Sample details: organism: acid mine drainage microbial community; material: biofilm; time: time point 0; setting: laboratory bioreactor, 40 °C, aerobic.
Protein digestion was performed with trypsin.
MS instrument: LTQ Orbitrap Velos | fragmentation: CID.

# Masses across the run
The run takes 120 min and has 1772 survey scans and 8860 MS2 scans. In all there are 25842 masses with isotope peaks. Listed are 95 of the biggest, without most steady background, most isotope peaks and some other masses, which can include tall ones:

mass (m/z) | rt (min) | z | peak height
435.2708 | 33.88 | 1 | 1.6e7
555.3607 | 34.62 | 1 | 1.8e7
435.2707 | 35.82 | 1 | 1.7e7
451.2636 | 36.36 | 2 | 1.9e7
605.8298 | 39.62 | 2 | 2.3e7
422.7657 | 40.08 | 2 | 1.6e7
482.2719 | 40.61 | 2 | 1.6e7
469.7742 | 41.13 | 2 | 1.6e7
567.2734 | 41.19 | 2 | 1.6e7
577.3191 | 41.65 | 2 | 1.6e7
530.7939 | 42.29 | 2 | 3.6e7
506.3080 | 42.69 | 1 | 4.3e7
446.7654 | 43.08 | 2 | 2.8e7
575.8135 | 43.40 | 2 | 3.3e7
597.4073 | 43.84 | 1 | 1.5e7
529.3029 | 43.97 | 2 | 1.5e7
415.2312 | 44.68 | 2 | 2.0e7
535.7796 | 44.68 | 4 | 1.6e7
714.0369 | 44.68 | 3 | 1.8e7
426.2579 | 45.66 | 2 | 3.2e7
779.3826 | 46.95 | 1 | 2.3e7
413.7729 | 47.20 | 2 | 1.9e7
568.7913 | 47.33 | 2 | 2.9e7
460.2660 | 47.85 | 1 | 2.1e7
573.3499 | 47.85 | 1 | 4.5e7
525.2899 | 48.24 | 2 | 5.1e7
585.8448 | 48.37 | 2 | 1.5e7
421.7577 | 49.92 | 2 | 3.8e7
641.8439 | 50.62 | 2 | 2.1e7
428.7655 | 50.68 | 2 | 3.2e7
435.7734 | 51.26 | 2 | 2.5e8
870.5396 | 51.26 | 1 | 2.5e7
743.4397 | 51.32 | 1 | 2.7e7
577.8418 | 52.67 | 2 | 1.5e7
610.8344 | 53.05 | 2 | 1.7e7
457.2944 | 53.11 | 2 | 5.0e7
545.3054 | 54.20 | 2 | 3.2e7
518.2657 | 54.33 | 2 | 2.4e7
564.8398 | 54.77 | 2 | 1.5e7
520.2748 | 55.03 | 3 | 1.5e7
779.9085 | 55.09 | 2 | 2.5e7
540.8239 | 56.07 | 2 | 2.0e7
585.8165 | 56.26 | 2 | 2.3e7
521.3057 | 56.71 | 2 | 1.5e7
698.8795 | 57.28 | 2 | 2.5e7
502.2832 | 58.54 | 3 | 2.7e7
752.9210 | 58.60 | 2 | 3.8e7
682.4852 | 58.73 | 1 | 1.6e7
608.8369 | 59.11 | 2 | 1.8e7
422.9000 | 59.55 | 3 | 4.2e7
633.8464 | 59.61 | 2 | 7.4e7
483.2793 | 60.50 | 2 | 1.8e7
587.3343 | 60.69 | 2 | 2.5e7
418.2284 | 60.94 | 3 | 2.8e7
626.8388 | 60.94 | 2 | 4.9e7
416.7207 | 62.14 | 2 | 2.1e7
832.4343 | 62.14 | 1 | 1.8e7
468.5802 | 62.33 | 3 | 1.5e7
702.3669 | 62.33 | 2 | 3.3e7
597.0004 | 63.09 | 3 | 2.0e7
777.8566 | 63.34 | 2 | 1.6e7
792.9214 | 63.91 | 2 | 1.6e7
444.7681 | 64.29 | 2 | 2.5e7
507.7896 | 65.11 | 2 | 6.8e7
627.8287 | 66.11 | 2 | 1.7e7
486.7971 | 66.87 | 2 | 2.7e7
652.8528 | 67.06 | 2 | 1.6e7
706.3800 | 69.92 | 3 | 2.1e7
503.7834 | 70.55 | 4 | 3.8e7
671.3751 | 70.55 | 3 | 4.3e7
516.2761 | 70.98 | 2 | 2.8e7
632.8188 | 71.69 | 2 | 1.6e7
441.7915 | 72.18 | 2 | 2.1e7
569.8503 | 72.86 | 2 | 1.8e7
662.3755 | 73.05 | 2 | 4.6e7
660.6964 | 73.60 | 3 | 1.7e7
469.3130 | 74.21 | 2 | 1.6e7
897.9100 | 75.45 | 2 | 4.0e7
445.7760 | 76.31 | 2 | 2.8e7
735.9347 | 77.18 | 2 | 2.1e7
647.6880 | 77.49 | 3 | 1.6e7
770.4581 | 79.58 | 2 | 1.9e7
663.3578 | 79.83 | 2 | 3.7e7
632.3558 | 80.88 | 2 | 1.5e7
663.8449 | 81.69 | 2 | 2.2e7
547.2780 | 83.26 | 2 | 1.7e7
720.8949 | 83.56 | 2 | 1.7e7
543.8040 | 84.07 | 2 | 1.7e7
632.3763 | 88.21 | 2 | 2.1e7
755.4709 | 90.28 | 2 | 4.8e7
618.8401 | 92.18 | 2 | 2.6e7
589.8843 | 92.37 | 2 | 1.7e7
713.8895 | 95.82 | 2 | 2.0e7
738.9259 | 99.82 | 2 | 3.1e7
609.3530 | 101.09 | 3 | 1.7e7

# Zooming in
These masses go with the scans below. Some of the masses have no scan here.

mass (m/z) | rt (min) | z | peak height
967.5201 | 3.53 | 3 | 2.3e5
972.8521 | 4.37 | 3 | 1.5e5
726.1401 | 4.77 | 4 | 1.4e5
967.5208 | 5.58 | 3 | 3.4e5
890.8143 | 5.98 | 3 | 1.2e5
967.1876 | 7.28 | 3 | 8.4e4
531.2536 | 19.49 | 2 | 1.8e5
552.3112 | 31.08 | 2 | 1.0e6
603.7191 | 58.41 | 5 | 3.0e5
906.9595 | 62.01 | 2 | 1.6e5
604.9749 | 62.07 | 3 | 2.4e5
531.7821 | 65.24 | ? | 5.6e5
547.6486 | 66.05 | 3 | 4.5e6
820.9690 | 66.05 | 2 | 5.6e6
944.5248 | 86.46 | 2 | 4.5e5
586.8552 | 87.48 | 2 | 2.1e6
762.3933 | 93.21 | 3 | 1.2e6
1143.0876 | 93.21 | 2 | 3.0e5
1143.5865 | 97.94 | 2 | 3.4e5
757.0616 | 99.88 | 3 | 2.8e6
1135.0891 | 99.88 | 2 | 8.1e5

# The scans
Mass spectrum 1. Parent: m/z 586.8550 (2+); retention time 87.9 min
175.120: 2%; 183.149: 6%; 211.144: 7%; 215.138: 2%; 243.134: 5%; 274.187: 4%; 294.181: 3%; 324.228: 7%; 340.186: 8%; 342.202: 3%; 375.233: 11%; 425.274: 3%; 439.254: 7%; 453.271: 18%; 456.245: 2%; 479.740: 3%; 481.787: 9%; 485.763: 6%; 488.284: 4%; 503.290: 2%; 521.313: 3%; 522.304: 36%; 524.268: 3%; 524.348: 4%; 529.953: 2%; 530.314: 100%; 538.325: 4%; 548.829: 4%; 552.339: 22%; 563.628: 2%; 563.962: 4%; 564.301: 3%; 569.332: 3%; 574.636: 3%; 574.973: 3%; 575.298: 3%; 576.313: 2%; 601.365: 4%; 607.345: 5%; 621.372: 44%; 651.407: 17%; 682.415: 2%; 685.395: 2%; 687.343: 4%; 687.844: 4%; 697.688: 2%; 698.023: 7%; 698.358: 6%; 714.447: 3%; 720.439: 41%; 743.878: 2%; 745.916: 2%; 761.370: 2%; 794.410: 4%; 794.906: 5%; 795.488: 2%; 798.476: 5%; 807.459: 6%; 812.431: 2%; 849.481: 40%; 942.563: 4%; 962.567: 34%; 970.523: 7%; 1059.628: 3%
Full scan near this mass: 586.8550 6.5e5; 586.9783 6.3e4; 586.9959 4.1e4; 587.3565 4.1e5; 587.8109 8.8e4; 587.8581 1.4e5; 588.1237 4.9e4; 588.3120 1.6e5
Top hit: LPIEVVFTVR
ID confidence: firm
What each peak is: 175.120 y(1) | 183.149 a(2) | 211.144 b(2) | 215.138 IE-CO internal | 243.134 IE internal | 274.187 y(2) | 324.228 b(3) | 340.186 PIE internal | 342.202 IEV internal | 375.233 y(3) | 425.274 a(4) | 439.254 PIEV internal | 453.271 b(4) | 481.787 y(8)++ | 521.313 y(9)-H2O++ | 522.304 y(4) | 524.348 a(5) | 530.314 y(9)++ | 538.325 PIEVV internal | 552.339 b(5) | 621.372 y(5) | 651.407 b(6) | 685.395 PIEVVF internal | 720.439 y(6) | 798.476 b(7) | 849.481 y(7) | 962.567 y(8) | 1059.628 y(9)

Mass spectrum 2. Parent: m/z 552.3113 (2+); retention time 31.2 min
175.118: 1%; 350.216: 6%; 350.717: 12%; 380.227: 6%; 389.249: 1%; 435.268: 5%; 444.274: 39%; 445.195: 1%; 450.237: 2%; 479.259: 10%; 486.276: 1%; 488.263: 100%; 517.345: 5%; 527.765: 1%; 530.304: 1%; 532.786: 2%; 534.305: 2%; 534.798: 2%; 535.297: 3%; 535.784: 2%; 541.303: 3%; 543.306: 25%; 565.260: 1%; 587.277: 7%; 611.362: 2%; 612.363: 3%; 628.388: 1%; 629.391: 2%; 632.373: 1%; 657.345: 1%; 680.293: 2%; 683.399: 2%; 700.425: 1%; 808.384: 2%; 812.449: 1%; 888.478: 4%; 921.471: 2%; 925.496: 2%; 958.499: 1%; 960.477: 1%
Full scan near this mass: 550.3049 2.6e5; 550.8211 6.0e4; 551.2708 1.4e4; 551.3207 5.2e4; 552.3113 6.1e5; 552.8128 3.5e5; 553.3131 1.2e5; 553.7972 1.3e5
Top hit: SEVRDTLRK
ID confidence: fair
What each peak is: 435.268 y(7)-H2O++ | 444.274 y(7)++ | 479.259 b(8)++ | 517.345 y(4) | 543.306 parent-H2O++ | 587.277 b(5) | 632.373 y(5)

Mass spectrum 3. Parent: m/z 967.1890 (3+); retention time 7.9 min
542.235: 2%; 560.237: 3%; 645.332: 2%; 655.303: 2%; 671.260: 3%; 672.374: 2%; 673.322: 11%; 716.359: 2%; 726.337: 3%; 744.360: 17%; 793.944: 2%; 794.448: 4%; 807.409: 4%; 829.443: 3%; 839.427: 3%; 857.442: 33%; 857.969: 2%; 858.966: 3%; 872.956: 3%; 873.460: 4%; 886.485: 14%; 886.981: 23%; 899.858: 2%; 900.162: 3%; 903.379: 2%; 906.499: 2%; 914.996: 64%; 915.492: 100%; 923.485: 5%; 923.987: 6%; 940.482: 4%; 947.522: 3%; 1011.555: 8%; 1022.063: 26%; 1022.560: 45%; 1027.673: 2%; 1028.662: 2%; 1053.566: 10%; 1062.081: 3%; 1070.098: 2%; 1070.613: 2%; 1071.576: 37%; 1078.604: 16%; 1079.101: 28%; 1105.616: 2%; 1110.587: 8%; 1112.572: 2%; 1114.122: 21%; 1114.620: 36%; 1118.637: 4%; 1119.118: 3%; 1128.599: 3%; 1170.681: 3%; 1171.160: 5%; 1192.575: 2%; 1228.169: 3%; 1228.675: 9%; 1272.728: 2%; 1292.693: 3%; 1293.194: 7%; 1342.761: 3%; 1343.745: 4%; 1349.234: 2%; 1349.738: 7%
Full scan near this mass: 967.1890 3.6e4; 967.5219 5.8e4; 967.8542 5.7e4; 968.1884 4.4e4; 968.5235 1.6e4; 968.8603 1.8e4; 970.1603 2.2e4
Top hit: AMLEDIAILTGGQMIAEDLGLKLENLK
ID confidence: good
What each peak is: 560.237 b(5) | 645.332 a(6) | 673.322 b(6) | 744.360 b(7) | 793.944 y(14)++ | 794.448 y(14)++ isotope | 839.427 b(8)-H2O | 857.442 b(8) | 857.969 y(15)++ | 886.485 y(16)++ | 886.981 y(16)++ isotope | 914.996 y(17)++ | 915.492 y(17)++ isotope | 1022.063 y(19)++ | 1022.560 y(19)++ isotope | 1053.566 b(10)-H2O | 1070.098 y(20)-NH3++ | 1071.576 b(10) | 1078.604 y(20)++ | 1079.101 y(20)++ isotope | 1105.616 y(21)-NH3++ | 1110.587 b(11)-H2O | 1114.122 y(21)++ | 1114.620 y(21)++ isotope | 1128.599 b(11) | 1228.169 y(23)++ | 1228.675 y(23)++ isotope | 1292.693 y(24)++ | 1293.194 y(24)++ isotope | 1342.761 y(12) | 1349.234 y(25)++

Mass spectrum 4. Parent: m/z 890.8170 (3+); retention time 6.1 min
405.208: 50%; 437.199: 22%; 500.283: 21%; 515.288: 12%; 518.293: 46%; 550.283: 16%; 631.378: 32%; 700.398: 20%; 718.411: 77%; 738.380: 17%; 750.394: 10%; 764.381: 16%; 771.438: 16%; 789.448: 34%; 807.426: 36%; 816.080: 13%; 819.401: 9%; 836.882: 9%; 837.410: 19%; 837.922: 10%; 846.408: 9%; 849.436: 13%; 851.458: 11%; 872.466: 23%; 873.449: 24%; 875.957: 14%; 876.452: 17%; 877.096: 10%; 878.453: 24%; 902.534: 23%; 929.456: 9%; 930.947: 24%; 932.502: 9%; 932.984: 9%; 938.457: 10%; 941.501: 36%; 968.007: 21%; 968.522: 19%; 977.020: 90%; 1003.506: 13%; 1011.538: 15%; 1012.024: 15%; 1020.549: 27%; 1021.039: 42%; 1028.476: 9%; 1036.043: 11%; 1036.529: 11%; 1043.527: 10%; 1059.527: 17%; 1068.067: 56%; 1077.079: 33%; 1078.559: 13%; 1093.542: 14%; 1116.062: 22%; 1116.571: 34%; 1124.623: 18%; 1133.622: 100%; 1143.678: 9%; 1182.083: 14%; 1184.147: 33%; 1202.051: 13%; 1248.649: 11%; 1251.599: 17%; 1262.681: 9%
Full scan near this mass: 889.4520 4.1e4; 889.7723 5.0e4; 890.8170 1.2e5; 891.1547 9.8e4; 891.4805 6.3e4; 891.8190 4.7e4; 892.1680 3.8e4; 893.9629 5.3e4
Top hit: GRAETDLSDPSITAIGLALASLLTER
ID confidence: good
What each peak is: 405.208 y(3) | 500.283 y(4)-H2O | 518.293 y(4) | 631.378 y(5) | 700.398 y(6)-H2O | 718.411 y(6) | 764.381 b(15)++ | 771.438 y(7)-H2O | 789.448 y(7) | 849.436 b(17)++ | 875.957 b(18)-H2O++ | 876.452 b(18)-NH3++ | 902.534 y(8) | 932.502 b(19)-H2O++ | 932.984 b(19)-NH3++ | 941.501 b(19)++ | 968.007 b(20)-H2O++ | 977.020 b(20)++ | 1011.538 b(21)-H2O++ | 1012.024 b(21)-NH3++ | 1020.549 b(21)++ | 1068.067 b(22)-H2O++ | 1077.079 b(22)++ | 1124.623 b(23)-H2O++ | 1133.622 b(23)++ | 1143.678 y(11) | 1184.147 b(24)++ | 1248.649 b(25)++

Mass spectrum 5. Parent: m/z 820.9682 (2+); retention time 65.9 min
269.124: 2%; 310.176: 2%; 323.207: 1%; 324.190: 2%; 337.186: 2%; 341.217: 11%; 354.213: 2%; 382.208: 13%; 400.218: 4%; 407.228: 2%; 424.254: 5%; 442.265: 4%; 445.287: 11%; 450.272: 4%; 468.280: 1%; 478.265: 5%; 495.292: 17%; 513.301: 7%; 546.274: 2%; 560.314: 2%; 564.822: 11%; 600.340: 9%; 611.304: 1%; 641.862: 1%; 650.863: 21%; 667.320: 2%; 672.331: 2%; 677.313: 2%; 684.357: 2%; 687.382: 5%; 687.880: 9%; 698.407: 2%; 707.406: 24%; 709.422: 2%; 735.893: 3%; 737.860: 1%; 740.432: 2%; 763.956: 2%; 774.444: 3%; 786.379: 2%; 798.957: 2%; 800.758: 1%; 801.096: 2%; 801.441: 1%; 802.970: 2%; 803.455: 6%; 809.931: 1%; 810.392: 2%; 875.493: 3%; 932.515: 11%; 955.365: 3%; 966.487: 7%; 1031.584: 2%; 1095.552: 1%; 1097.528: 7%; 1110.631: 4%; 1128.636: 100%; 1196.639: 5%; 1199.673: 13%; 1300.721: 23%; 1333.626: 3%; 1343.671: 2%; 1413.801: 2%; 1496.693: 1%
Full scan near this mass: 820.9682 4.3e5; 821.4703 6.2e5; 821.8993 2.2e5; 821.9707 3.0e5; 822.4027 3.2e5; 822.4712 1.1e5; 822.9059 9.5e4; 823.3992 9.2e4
Top hit: NLITAPVGTTLDAAKR
ID confidence: firm
What each peak is: 323.207 b(3)-H2O | 324.190 b(3)-NH3 | 341.217 b(3) | 424.254 b(4)-H2O | 442.265 b(4) | 445.287 y(4) | 495.292 b(5)-H2O | 513.301 b(5) | 560.314 y(5) | 564.822 y(11)++ | 600.340 y(12)++ | 641.862 y(13)-H2O++ | 650.863 y(13)++ | 707.406 y(14)++ | 709.422 b(7) | 774.444 y(7) | 875.493 y(8) | 932.515 y(9) | 1031.584 y(10) | 1110.631 y(11)-H2O | 1128.636 y(11) | 1199.673 y(12) | 1300.721 y(13) | 1413.801 y(14)

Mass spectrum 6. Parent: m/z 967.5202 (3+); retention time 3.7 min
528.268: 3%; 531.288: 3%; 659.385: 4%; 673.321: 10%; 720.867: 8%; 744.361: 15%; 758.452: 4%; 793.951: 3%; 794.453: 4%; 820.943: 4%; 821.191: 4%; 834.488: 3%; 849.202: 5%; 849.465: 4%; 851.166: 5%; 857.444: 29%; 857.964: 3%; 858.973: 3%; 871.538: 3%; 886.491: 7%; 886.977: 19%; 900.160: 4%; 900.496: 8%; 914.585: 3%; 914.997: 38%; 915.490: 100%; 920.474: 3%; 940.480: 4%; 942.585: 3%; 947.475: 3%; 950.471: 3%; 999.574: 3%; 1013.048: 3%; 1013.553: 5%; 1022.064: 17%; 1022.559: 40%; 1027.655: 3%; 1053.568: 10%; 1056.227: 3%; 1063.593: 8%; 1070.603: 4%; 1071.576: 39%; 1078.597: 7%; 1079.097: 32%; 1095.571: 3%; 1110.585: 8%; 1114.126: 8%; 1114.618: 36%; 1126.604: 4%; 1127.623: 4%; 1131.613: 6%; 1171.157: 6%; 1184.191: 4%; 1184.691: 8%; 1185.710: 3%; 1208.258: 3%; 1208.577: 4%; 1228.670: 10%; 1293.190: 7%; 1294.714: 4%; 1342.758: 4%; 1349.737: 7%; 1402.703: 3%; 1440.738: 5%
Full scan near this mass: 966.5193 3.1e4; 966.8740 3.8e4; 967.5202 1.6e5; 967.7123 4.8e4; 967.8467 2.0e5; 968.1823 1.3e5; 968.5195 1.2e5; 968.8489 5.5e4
Relative to scan 3, the neutral mass is about 0.99 Da heavier. The peaks in common include that scan's b(6), b(7), b(8), b(10), y(12) and y(14)++. Moved by the same mass, divided by the ion's charge: scan 3's y(16)++ to 886.977, y(17)++ to 915.490, y(19)++ to 1022.559, y(20)++ to 1079.097, y(21)++ to 1114.618.
Top hit: AMLEDIAILTGGQ(deam)MIAEDLGLKLENLK
ID confidence: good
What each peak is: 673.321 b(6) | 744.361 b(7) | 793.951 y(14)++ | 794.453 y(14)++ isotope | 849.465 y(15)-H2O++ | 857.444 b(8) | 886.977 y(16)++ | 900.160 y(25)+++ | 900.496 y(25)+++ isotope | 915.490 y(17)++ | 1013.553 y(19)-H2O++ | 1022.559 y(19)++ | 1027.655 y(9) | 1053.568 b(10)-H2O | 1071.576 b(10) | 1079.097 y(20)++ | 1110.585 b(11)-H2O | 1114.618 y(21)++ | 1171.157 y(22)++ | 1228.670 y(23)++ | 1293.190 y(24)++ | 1342.758 y(12) | 1349.737 y(25)++

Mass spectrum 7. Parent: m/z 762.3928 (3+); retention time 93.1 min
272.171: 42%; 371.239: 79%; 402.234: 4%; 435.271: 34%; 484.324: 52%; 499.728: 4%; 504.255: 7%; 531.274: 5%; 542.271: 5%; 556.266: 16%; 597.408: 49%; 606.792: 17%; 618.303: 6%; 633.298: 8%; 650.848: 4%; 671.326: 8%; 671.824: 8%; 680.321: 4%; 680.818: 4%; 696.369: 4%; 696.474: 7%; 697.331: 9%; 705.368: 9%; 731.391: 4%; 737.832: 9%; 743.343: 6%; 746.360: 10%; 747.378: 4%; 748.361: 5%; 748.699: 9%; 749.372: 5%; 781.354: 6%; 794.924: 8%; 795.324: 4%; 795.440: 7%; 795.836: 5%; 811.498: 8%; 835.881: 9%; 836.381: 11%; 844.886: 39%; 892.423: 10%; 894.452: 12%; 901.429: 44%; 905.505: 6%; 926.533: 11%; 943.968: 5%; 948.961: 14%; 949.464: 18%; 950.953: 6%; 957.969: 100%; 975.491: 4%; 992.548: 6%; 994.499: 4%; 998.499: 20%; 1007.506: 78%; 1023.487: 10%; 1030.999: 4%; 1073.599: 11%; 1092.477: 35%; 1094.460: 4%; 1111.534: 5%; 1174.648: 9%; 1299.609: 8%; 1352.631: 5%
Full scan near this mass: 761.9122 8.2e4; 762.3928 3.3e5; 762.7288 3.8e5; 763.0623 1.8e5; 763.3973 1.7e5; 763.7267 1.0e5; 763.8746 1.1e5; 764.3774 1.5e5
Top hit: MLSHDLPM(ox)GLTFDDVILVPR
ID confidence: firm
What each peak is: 272.171 y(2) | 371.239 y(3) | 484.324 y(4) | 499.728 b(9)++ | 556.266 b(10)++ | 597.408 y(5) | 606.792 b(11)++ | 671.326 b(12)-H2O++ | 671.824 b(12)-H2O++ isotope | 680.321 b(12)++ | 680.818 b(12)++ isotope | 696.474 y(6) | 697.331 b(6) | 737.832 b(13)++ | 794.924 y(14)++ | 811.498 y(7) | 835.881 b(15)-H2O++ | 836.381 b(15)-H2O++ isotope | 844.886 b(15)++ | 892.423 b(16)-H2O++ | 901.429 b(16)++ | 926.533 y(8) | 948.961 b(17)-H2O++ | 949.464 b(17)-H2O++ isotope | 957.969 b(17)++ | 998.499 b(18)-H2O++ | 1007.506 b(18)++ | 1073.599 y(9) | 1111.534 b(10) | 1174.648 y(10)

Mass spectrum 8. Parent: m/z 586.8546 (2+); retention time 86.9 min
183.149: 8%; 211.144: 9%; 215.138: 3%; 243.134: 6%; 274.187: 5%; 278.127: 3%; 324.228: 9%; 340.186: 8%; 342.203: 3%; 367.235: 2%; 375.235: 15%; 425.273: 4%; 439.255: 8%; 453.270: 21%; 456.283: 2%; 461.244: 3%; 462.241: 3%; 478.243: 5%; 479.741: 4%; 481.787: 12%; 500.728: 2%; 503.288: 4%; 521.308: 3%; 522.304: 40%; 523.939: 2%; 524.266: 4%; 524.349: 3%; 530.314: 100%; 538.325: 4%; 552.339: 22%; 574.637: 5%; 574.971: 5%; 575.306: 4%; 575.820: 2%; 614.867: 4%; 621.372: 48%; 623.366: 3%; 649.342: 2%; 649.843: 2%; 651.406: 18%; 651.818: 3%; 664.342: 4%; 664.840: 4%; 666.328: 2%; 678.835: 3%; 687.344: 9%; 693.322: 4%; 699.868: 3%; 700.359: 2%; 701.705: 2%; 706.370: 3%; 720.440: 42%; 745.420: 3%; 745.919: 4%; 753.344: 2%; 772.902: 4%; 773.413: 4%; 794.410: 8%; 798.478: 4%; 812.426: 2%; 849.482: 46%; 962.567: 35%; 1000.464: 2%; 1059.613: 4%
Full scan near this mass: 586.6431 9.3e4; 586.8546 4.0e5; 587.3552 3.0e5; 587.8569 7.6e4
The same precursor as scan 1. Shared peaks include scan 1's y(4), y(5), y(6), y(7), y(8), y(8)++, y(9) and y(9)++.
Top hit: LPIEVVFTVR
ID confidence: firm
What each peak is: 183.149 a(2) | 211.144 b(2) | 215.138 IE-CO internal | 243.134 IE internal | 274.187 y(2) | 324.228 b(3) | 340.186 PIE internal | 342.203 IEV internal | 375.235 y(3) | 425.273 a(4) | 439.255 PIEV internal | 453.270 b(4) | 481.787 y(8)++ | 521.308 y(9)-H2O++ | 522.304 y(4) | 530.314 y(9)++ | 538.325 PIEVV internal | 552.339 b(5) | 621.372 y(5) | 651.406 b(6) | 720.440 y(6) | 798.478 b(7) | 849.482 y(7) | 962.567 y(8) | 1059.613 y(9)

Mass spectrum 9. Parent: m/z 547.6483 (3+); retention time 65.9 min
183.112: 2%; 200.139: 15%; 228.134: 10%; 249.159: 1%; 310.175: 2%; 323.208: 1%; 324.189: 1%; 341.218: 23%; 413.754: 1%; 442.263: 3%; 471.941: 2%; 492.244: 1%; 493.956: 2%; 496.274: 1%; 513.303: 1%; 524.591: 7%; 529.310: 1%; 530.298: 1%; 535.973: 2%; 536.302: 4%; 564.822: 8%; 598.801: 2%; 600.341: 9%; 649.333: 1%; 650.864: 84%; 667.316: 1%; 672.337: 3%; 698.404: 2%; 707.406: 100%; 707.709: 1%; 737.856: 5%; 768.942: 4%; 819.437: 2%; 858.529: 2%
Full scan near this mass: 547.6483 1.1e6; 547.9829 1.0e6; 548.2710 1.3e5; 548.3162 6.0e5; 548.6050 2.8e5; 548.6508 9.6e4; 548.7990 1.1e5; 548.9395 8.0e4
The same neutral mass as scan 5, in a different charge state and at about the same time. Recurring here: that scan's b(3), b(4), b(5), y(11)++, y(12)++, y(13)++ and y(14)++.
Top hit: NLITAPVGTTLDAAKR
ID confidence: good
What each peak is: 200.139 a(2) | 228.134 b(2) | 323.208 b(3)-H2O | 324.189 b(3)-NH3 | 341.218 b(3) | 442.263 b(4) | 471.941 y(14)+++ | 496.274 b(5)-NH3 | 513.303 b(5) | 564.822 y(11)++ | 600.341 y(12)++ | 650.864 y(13)++ | 698.404 y(14)-H2O++ | 707.406 y(14)++

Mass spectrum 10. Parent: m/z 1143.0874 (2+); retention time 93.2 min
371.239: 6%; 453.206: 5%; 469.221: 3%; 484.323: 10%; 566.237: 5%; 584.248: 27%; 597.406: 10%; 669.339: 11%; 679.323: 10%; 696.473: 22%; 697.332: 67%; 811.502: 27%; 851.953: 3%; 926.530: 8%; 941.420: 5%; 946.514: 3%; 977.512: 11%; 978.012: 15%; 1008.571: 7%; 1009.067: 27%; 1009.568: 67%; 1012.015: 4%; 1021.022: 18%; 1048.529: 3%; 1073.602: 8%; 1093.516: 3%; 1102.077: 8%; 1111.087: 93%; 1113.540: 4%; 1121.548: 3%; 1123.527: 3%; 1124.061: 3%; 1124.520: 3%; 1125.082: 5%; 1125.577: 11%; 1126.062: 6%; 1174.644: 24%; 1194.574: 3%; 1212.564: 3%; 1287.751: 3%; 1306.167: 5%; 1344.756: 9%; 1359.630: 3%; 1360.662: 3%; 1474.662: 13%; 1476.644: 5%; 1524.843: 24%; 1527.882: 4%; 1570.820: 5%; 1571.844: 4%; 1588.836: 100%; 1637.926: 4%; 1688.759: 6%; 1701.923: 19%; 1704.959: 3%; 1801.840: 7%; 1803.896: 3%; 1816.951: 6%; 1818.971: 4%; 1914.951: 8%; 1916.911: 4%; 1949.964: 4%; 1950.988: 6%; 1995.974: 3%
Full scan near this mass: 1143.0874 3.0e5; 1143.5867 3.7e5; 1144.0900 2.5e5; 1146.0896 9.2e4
Same neutral mass as scan 7, at another charge and at about the same time. Recurring here: scan 7's y(3), y(4), y(5), y(6), y(7), y(8), y(9) and y(10).
Top hit: MLSHDLPM(ox)GLTFDDVILVPR
ID confidence: firm
What each peak is: 371.239 y(3) | 453.206 LSHD internal | 469.221 b(4) | 484.323 y(4) | 566.237 b(5)-H2O | 584.248 b(5) | 597.406 y(5) | 669.339 a(6) | 679.323 b(6)-H2O | 696.473 y(6) | 697.332 b(6) | 811.502 y(7) | 926.530 y(8) | 941.420 b(8) | 977.512 y(17)++ | 978.012 y(17)++ isotope | 1012.015 y(18)-H2O++ | 1021.022 y(18)++ | 1073.602 y(9) | 1093.516 b(10)-H2O | 1111.087 parent-CH4SO++ | 1174.644 y(10) | 1194.574 b(11)-H2O | 1212.564 b(11) | 1344.756 y(12) | 1359.630 b(12) | 1474.662 b(13) | 1524.843 y(14)-CH4SO | 1570.820 y(14)-H2O | 1588.836 y(14) | 1637.926 y(15)-CH4SO | 1688.759 b(15) | 1701.923 y(15) | 1801.840 b(16) | 1816.951 y(16) | 1914.951 b(17) | 1995.974 b(18)-H2O

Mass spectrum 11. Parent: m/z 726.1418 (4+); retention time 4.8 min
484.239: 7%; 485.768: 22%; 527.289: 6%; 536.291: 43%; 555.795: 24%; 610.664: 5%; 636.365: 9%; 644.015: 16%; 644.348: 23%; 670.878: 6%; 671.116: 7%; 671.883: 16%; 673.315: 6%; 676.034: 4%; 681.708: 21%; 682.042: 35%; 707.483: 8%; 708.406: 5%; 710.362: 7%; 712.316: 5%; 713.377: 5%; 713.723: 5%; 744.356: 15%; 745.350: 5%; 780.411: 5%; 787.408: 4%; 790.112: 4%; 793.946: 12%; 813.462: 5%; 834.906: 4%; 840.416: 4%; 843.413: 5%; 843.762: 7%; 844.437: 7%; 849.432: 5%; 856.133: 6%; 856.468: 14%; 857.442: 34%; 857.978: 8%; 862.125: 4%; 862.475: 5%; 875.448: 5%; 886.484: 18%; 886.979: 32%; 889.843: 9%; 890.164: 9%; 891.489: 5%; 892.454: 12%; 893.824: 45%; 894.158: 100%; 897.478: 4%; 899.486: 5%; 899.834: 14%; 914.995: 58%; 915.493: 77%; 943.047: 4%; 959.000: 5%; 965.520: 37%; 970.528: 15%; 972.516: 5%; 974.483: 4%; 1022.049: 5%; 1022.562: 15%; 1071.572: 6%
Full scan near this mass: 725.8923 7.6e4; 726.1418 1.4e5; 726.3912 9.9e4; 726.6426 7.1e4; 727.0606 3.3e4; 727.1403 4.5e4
Top hit: AMLEDIAILTGGQMIAEDLGLKLENLK isolated at M+2
ID confidence: good
What each peak is: 636.365 y(11)++ | 644.015 y(18)+++ | 644.348 y(18)+++ isotope | 671.883 y(12)++ | 673.315 b(6) | 681.708 y(19)+++ | 682.042 y(19)+++ isotope | 744.356 b(7) | 793.946 y(14)++ | 857.442 b(8) | 857.978 y(15)++ | 862.125 y(24)+++ | 886.484 y(16)++ | 886.979 y(16)++ isotope | 899.834 y(25)+++ | 914.995 y(17)++ | 915.493 y(17)++ isotope | 965.520 y(18)++ | 970.528 b(9) | 1022.049 y(19)++ | 1071.572 b(10)

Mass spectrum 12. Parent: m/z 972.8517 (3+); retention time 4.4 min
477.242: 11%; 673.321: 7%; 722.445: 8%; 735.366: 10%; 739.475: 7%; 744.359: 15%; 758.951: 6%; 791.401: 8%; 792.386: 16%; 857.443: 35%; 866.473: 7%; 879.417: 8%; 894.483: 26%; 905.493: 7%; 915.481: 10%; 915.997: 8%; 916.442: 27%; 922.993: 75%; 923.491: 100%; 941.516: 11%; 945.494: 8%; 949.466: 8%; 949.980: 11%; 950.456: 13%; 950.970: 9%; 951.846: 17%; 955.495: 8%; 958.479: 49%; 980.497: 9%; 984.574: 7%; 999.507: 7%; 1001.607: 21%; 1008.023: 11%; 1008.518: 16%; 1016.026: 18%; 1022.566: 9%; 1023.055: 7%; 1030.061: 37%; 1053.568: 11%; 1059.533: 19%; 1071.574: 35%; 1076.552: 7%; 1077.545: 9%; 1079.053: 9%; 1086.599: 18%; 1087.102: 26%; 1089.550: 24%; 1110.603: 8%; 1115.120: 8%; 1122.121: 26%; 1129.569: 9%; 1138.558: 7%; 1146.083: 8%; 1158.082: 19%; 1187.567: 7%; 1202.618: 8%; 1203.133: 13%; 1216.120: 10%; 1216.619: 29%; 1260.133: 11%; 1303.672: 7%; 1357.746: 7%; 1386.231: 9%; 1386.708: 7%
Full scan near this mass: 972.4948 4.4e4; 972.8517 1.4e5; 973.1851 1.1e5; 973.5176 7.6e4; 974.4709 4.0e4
Top hit: AMLEDIAILTGGQM(ox)IAEDLGLKLENLK isolated at M+1
ID confidence: tentative
What each peak is: 673.321 b(6) | 744.359 b(7) | 857.443 b(8) | 894.483 y(16)++ | 922.993 y(17)++ | 923.491 y(17)++ isotope | 1030.061 y(19)++ | 1053.568 b(10)-H2O | 1071.574 b(10) | 1086.599 y(20)++ | 1087.102 y(20)++ isotope | 1122.121 y(21)++

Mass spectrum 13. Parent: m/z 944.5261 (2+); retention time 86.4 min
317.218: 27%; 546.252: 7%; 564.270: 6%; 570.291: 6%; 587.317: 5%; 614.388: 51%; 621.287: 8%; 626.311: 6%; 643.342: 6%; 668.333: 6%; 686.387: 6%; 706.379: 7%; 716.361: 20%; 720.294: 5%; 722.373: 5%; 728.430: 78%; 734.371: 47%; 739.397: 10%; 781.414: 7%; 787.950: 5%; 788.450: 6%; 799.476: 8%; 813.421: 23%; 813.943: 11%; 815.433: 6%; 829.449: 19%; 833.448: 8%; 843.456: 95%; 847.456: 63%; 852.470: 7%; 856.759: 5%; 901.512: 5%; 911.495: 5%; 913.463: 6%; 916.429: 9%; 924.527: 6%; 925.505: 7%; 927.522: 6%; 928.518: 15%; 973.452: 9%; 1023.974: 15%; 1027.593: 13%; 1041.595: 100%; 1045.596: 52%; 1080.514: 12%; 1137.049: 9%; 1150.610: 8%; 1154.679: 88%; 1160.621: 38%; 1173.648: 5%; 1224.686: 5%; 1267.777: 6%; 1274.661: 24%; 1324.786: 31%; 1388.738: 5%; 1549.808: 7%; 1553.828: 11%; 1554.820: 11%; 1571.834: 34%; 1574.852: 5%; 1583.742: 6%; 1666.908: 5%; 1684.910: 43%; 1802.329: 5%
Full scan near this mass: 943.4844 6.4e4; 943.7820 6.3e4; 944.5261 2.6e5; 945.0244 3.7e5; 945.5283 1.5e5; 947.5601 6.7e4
Top hit: ALESYGIIVVDNPSIIGK
ID confidence: firm
What each peak is: 317.218 y(3) | 546.252 b(5)-H2O | 564.270 b(5) | 614.388 y(6) | 621.287 b(6) | 706.379 a(7) | 716.361 b(7)-H2O | 728.430 y(7) | 734.371 b(7) | 787.950 y(15)++ | 788.450 y(15)++ isotope | 829.449 b(8)-H2O | 843.456 y(8) | 847.456 b(8) | 852.470 y(16)++ | 924.527 y(9)-H2O | 925.505 y(9)-NH3 | 928.518 b(9)-H2O | 1027.593 b(10)-H2O | 1041.595 y(10) | 1045.596 b(10) | 1154.679 y(11) | 1160.621 b(11) | 1267.777 y(12) | 1274.661 b(12) | 1324.786 y(13) | 1553.828 b(15)-H2O | 1554.820 b(15)-NH3 | 1571.834 b(15) | 1666.908 b(16)-H2O | 1684.910 b(16)

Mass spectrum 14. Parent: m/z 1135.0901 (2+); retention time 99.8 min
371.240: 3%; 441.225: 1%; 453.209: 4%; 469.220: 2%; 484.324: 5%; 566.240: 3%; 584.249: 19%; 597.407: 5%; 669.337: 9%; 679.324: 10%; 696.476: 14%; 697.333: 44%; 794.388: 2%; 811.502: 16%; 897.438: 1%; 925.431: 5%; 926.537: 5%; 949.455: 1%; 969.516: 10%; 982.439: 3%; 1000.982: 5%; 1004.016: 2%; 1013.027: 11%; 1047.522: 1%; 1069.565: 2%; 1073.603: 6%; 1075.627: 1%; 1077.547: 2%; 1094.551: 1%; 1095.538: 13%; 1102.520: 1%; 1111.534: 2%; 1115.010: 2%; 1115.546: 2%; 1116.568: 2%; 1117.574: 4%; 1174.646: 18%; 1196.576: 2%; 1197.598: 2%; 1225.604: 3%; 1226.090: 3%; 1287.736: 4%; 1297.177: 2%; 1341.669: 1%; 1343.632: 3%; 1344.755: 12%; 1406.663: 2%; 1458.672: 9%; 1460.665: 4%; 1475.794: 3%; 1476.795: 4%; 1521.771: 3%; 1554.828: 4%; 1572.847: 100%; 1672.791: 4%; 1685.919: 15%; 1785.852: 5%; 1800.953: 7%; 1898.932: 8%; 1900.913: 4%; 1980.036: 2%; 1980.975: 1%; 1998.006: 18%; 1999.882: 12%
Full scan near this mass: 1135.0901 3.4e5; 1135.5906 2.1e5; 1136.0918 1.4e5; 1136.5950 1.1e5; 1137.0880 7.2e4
Compared with scan 7, this peptide measures about 15.99 Da lighter. The peaks in common include scan 7's y(3), y(4), y(5), y(6), y(7), y(8), y(9) and y(10). Moved by the same mass: that scan's b(10) to 1095.538.
Top hit: MLSHDLPMGLTFDDVILVPR
ID confidence: firm
What each peak is: 371.240 y(3) | 441.225 a(4) | 453.209 LSHD internal | 469.220 b(4) | 484.324 y(4) | 566.240 b(5)-H2O | 584.249 b(5) | 597.407 y(5) | 669.337 a(6) | 679.324 b(6)-H2O | 696.476 y(6) | 697.333 b(6) | 794.388 b(7) | 811.502 y(7) | 925.431 b(8) | 926.537 y(8) | 969.516 y(17)++ | 982.439 b(9) | 1004.016 y(18)-H2O++ | 1013.027 y(18)++ | 1069.565 y(19)++ | 1073.603 y(9) | 1095.538 b(10) | 1174.646 y(10) | 1196.576 b(11) | 1287.736 y(11) | 1343.632 b(12) | 1344.755 y(12) | 1458.672 b(13) | 1475.794 y(13) | 1476.795 y(13) isotope | 1554.828 y(14)-H2O | 1572.847 y(14) | 1672.791 b(15) | 1685.919 y(15) | 1785.852 b(16) | 1800.953 y(16) | 1898.932 b(17) | 1998.006 b(18)

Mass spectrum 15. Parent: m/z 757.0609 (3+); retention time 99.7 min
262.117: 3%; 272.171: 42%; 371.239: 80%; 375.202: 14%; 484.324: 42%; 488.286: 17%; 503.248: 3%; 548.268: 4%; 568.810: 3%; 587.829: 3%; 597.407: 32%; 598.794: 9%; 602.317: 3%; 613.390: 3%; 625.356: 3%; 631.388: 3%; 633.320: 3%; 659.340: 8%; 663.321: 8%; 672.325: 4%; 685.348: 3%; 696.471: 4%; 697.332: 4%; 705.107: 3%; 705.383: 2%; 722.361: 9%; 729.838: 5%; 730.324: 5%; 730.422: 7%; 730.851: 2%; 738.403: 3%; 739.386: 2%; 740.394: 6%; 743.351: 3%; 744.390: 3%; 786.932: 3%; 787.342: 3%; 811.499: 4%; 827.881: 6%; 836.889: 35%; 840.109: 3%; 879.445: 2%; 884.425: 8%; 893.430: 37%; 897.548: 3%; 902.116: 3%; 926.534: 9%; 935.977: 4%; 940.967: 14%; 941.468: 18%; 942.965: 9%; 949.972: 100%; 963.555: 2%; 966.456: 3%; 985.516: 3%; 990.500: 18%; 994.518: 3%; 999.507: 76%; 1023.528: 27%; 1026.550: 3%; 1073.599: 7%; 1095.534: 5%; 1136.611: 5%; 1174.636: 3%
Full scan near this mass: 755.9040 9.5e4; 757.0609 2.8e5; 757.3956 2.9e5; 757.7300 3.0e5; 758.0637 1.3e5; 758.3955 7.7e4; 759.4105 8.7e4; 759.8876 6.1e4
Same neutral mass as scan 14, in a different charge state and at about the same time. The peaks in common include scan 14's y(3), y(4), y(5), y(6), y(7), y(8), y(9) and y(10).
Top hit: MLSHDLPMGLTFDDVILVPR
ID confidence: firm
What each peak is: 272.171 y(2) | 371.239 y(3) | 484.324 y(4) | 548.268 b(10)++ | 587.829 y(10)++ | 597.407 y(5) | 598.794 b(11)++ | 663.321 b(12)-H2O++ | 672.325 b(12)++ | 696.471 y(6) | 697.332 b(6) | 729.838 b(13)++ | 738.403 y(13)++ | 786.932 y(14)++ | 811.499 y(7) | 827.881 b(15)-H2O++ | 836.889 b(15)++ | 884.425 b(16)-H2O++ | 893.430 b(16)++ | 926.534 y(8) | 940.967 b(17)-H2O++ | 941.468 b(17)-H2O++ isotope | 949.972 b(17)++ | 990.500 b(18)-H2O++ | 999.507 b(18)++ | 1073.599 y(9) | 1095.534 b(10) | 1174.636 y(10)

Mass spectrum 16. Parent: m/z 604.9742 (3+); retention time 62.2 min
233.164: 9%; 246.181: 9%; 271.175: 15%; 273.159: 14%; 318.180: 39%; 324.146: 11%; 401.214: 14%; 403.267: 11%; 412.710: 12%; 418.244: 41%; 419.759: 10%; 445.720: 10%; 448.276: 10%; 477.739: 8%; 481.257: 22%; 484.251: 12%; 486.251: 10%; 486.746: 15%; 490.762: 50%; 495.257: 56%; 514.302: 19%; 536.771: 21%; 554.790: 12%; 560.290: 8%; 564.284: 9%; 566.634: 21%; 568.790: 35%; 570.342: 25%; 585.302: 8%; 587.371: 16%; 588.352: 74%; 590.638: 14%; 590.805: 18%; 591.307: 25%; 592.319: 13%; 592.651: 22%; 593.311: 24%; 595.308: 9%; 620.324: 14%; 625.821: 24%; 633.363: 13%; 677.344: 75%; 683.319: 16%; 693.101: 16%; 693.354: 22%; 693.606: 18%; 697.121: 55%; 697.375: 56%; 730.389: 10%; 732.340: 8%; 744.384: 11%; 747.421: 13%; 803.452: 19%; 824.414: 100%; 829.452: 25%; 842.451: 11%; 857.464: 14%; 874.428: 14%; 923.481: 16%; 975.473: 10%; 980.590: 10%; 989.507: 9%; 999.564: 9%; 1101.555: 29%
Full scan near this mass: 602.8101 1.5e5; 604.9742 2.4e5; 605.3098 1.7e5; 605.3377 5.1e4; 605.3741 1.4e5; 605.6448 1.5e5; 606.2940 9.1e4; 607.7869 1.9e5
Top hit: DAGKKNEFVFGGDITSK
ID confidence: good
What each peak is: 412.710 y(8)++ | 445.720 b(8)++ | 448.276 y(4) | 486.251 b(9)-H2O++ | 486.746 b(9)-NH3++ | 495.257 b(9)++ | 566.634 y(16)+++ | 568.790 b(10)++ | 620.324 y(6) | 677.344 y(7) | 683.319 b(13)++ | 824.414 y(8) | 923.481 y(9) | 989.507 b(9)

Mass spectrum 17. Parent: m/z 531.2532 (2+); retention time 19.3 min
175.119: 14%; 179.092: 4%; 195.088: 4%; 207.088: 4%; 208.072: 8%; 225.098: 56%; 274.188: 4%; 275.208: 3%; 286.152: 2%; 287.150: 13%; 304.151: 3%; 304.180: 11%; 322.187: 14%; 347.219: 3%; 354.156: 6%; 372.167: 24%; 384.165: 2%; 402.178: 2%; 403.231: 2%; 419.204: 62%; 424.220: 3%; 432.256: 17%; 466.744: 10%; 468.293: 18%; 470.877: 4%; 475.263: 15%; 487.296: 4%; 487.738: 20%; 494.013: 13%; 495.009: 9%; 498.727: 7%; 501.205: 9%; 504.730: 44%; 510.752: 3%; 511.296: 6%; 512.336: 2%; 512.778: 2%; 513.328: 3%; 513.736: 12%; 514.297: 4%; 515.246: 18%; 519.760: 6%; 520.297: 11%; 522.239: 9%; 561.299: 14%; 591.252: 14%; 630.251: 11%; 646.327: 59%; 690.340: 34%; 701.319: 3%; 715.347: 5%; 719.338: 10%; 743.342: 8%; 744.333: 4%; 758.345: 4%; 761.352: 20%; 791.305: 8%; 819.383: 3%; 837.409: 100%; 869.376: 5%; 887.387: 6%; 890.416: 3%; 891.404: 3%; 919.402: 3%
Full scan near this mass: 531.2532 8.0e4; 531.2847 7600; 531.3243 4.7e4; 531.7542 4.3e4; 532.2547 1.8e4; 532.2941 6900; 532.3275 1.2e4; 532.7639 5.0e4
Top hit: SHFEEKER
ID confidence: firm
What each peak is: 175.119 y(1) | 207.088 b(2)-H2O | 225.098 b(2) | 286.152 y(2)-H2O | 354.156 b(3)-H2O | 372.167 b(3) | 419.204 y(6)++ | 432.256 y(3) | 487.738 y(7)++ | 501.205 b(4) | 561.299 y(4) | 630.251 b(5) | 690.340 y(5) | 758.345 b(6) | 837.409 y(6) | 869.376 b(7)-H2O | 887.387 b(7)

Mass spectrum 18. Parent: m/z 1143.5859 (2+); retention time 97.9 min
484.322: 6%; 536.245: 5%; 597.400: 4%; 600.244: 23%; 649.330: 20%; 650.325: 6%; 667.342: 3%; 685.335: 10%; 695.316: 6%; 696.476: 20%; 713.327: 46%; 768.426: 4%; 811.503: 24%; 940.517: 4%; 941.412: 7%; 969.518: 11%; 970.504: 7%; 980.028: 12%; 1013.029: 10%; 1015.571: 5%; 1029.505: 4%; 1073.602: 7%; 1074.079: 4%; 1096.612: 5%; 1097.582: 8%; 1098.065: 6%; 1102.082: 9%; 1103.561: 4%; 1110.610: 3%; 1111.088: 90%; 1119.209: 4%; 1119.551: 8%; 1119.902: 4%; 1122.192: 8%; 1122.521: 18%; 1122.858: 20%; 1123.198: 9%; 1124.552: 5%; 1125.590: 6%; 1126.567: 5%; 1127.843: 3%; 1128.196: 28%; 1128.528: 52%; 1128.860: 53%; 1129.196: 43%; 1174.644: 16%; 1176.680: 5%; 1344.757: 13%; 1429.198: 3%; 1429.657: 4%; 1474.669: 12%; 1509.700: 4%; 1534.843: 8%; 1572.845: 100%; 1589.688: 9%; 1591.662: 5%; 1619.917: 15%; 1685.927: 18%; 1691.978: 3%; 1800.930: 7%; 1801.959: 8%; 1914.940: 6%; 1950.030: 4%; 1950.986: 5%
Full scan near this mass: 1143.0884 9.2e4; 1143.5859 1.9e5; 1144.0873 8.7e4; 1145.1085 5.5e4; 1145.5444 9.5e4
Top hit: M(ox)LSHDLPMGLTFDDVILVPR isolated at M+1
ID confidence: firm
What each peak is: 484.322 y(4) | 536.245 b(5)-CH4SO | 597.400 y(5) | 600.244 b(5) | 649.330 b(6)-CH4SO | 685.335 a(6) | 695.316 b(6)-H2O | 696.476 y(6) | 713.327 b(6) | 811.503 y(7) | 941.412 b(8) | 969.518 y(17)++ | 1013.029 y(18)++ | 1073.602 y(9) | 1111.088 parent-CH4SO++ | 1174.644 y(10) | 1344.757 y(12) | 1474.669 b(13) | 1572.845 y(14) | 1589.688 b(14) | 1685.927 y(15) | 1800.930 y(16) | 1914.940 b(17)

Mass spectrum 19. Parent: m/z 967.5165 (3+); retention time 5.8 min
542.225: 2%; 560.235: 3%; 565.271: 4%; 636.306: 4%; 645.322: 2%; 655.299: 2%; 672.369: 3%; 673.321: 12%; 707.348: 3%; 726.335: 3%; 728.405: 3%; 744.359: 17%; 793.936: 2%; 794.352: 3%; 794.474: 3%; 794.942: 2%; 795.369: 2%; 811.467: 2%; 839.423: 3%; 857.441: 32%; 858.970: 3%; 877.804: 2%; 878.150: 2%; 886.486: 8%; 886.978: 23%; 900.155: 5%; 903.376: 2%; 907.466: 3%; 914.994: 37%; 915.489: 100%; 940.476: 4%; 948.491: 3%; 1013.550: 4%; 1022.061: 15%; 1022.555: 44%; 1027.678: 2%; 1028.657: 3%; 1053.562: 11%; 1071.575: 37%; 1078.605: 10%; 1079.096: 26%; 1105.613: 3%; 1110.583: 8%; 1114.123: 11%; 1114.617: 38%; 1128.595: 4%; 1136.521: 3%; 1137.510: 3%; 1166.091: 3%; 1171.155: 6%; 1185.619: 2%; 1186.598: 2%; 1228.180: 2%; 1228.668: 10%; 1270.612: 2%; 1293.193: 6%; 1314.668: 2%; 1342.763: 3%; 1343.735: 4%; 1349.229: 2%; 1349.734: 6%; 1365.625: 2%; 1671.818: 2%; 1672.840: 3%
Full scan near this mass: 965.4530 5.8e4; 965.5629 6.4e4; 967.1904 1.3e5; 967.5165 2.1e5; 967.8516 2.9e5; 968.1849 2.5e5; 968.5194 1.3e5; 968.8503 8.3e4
The same precursor as scan 6, but 2 min later. The peaks in common include that scan's y(19)++, y(20)++, y(21)++, y(22)++, y(23)++, y(24)++, y(25)++ and y(25)+++.
Top hit: AMLEDIAILTGGQ(deam)MIAEDLGLKLENLK
ID confidence: fair
Next best: AMLEDIAILTGGQMIAEDLGLKLEN(deam)LK (speculative)
The doubt is over which residue is modified.
What each peak is, assuming the first: 542.225 b(5)-H2O | 560.235 b(5) | 673.321 b(6) | 744.359 b(7) | 857.441 b(8) | 886.978 y(16)++ | 900.155 y(25)+++ | 915.489 y(17)++ | 1013.550 y(19)-H2O++ | 1022.555 y(19)++ | 1053.562 b(10)-H2O | 1071.575 b(10) | 1079.096 y(20)++ | 1105.613 y(21)-H2O++ | 1110.583 b(11)-H2O | 1114.617 y(21)++ | 1128.595 b(11) | 1171.155 y(22)++ | 1185.619 b(12) | 1228.668 y(23)++ | 1293.193 y(24)++ | 1314.668 b(13) | 1342.763 y(12) | 1349.734 y(25)++

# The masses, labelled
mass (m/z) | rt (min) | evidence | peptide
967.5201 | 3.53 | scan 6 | AMLEDIAILTGGQ(deam)MIAEDLGLKLENLK
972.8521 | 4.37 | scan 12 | AMLEDIAILTGGQM(ox)IAEDLGLKLENLK isolated at M+1 (uncertain)
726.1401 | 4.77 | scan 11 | AMLEDIAILTGGQMIAEDLGLKLENLK isolated at M+2
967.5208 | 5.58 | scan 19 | AMLEDIAILTGGQ(deam)MIAEDLGLKLENLK (site uncertain)
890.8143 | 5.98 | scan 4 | GRAETDLSDPSITAIGLALASLLTER
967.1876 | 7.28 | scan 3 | AMLEDIAILTGGQMIAEDLGLKLENLK
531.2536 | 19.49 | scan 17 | SHFEEKER
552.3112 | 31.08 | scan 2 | SEVRDTLRK (uncertain)
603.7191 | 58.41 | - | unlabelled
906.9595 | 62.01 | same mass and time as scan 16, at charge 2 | DAGKKNEFVFGGDITSK
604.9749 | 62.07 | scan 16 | DAGKKNEFVFGGDITSK
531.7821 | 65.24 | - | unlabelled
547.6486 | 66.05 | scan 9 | NLITAPVGTTLDAAKR
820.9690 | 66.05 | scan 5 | NLITAPVGTTLDAAKR
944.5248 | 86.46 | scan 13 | ALESYGIIVVDNPSIIGK
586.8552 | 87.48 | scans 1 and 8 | LPIEVVFTVR
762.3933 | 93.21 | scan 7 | MLSHDLPM(ox)GLTFDDVILVPR
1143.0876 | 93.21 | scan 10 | MLSHDLPM(ox)GLTFDDVILVPR
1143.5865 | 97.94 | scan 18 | M(ox)LSHDLPMGLTFDDVILVPR isolated at M+1
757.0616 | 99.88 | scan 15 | MLSHDLPMGLTFDDVILVPR
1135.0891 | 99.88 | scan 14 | MLSHDLPMGLTFDDVILVPR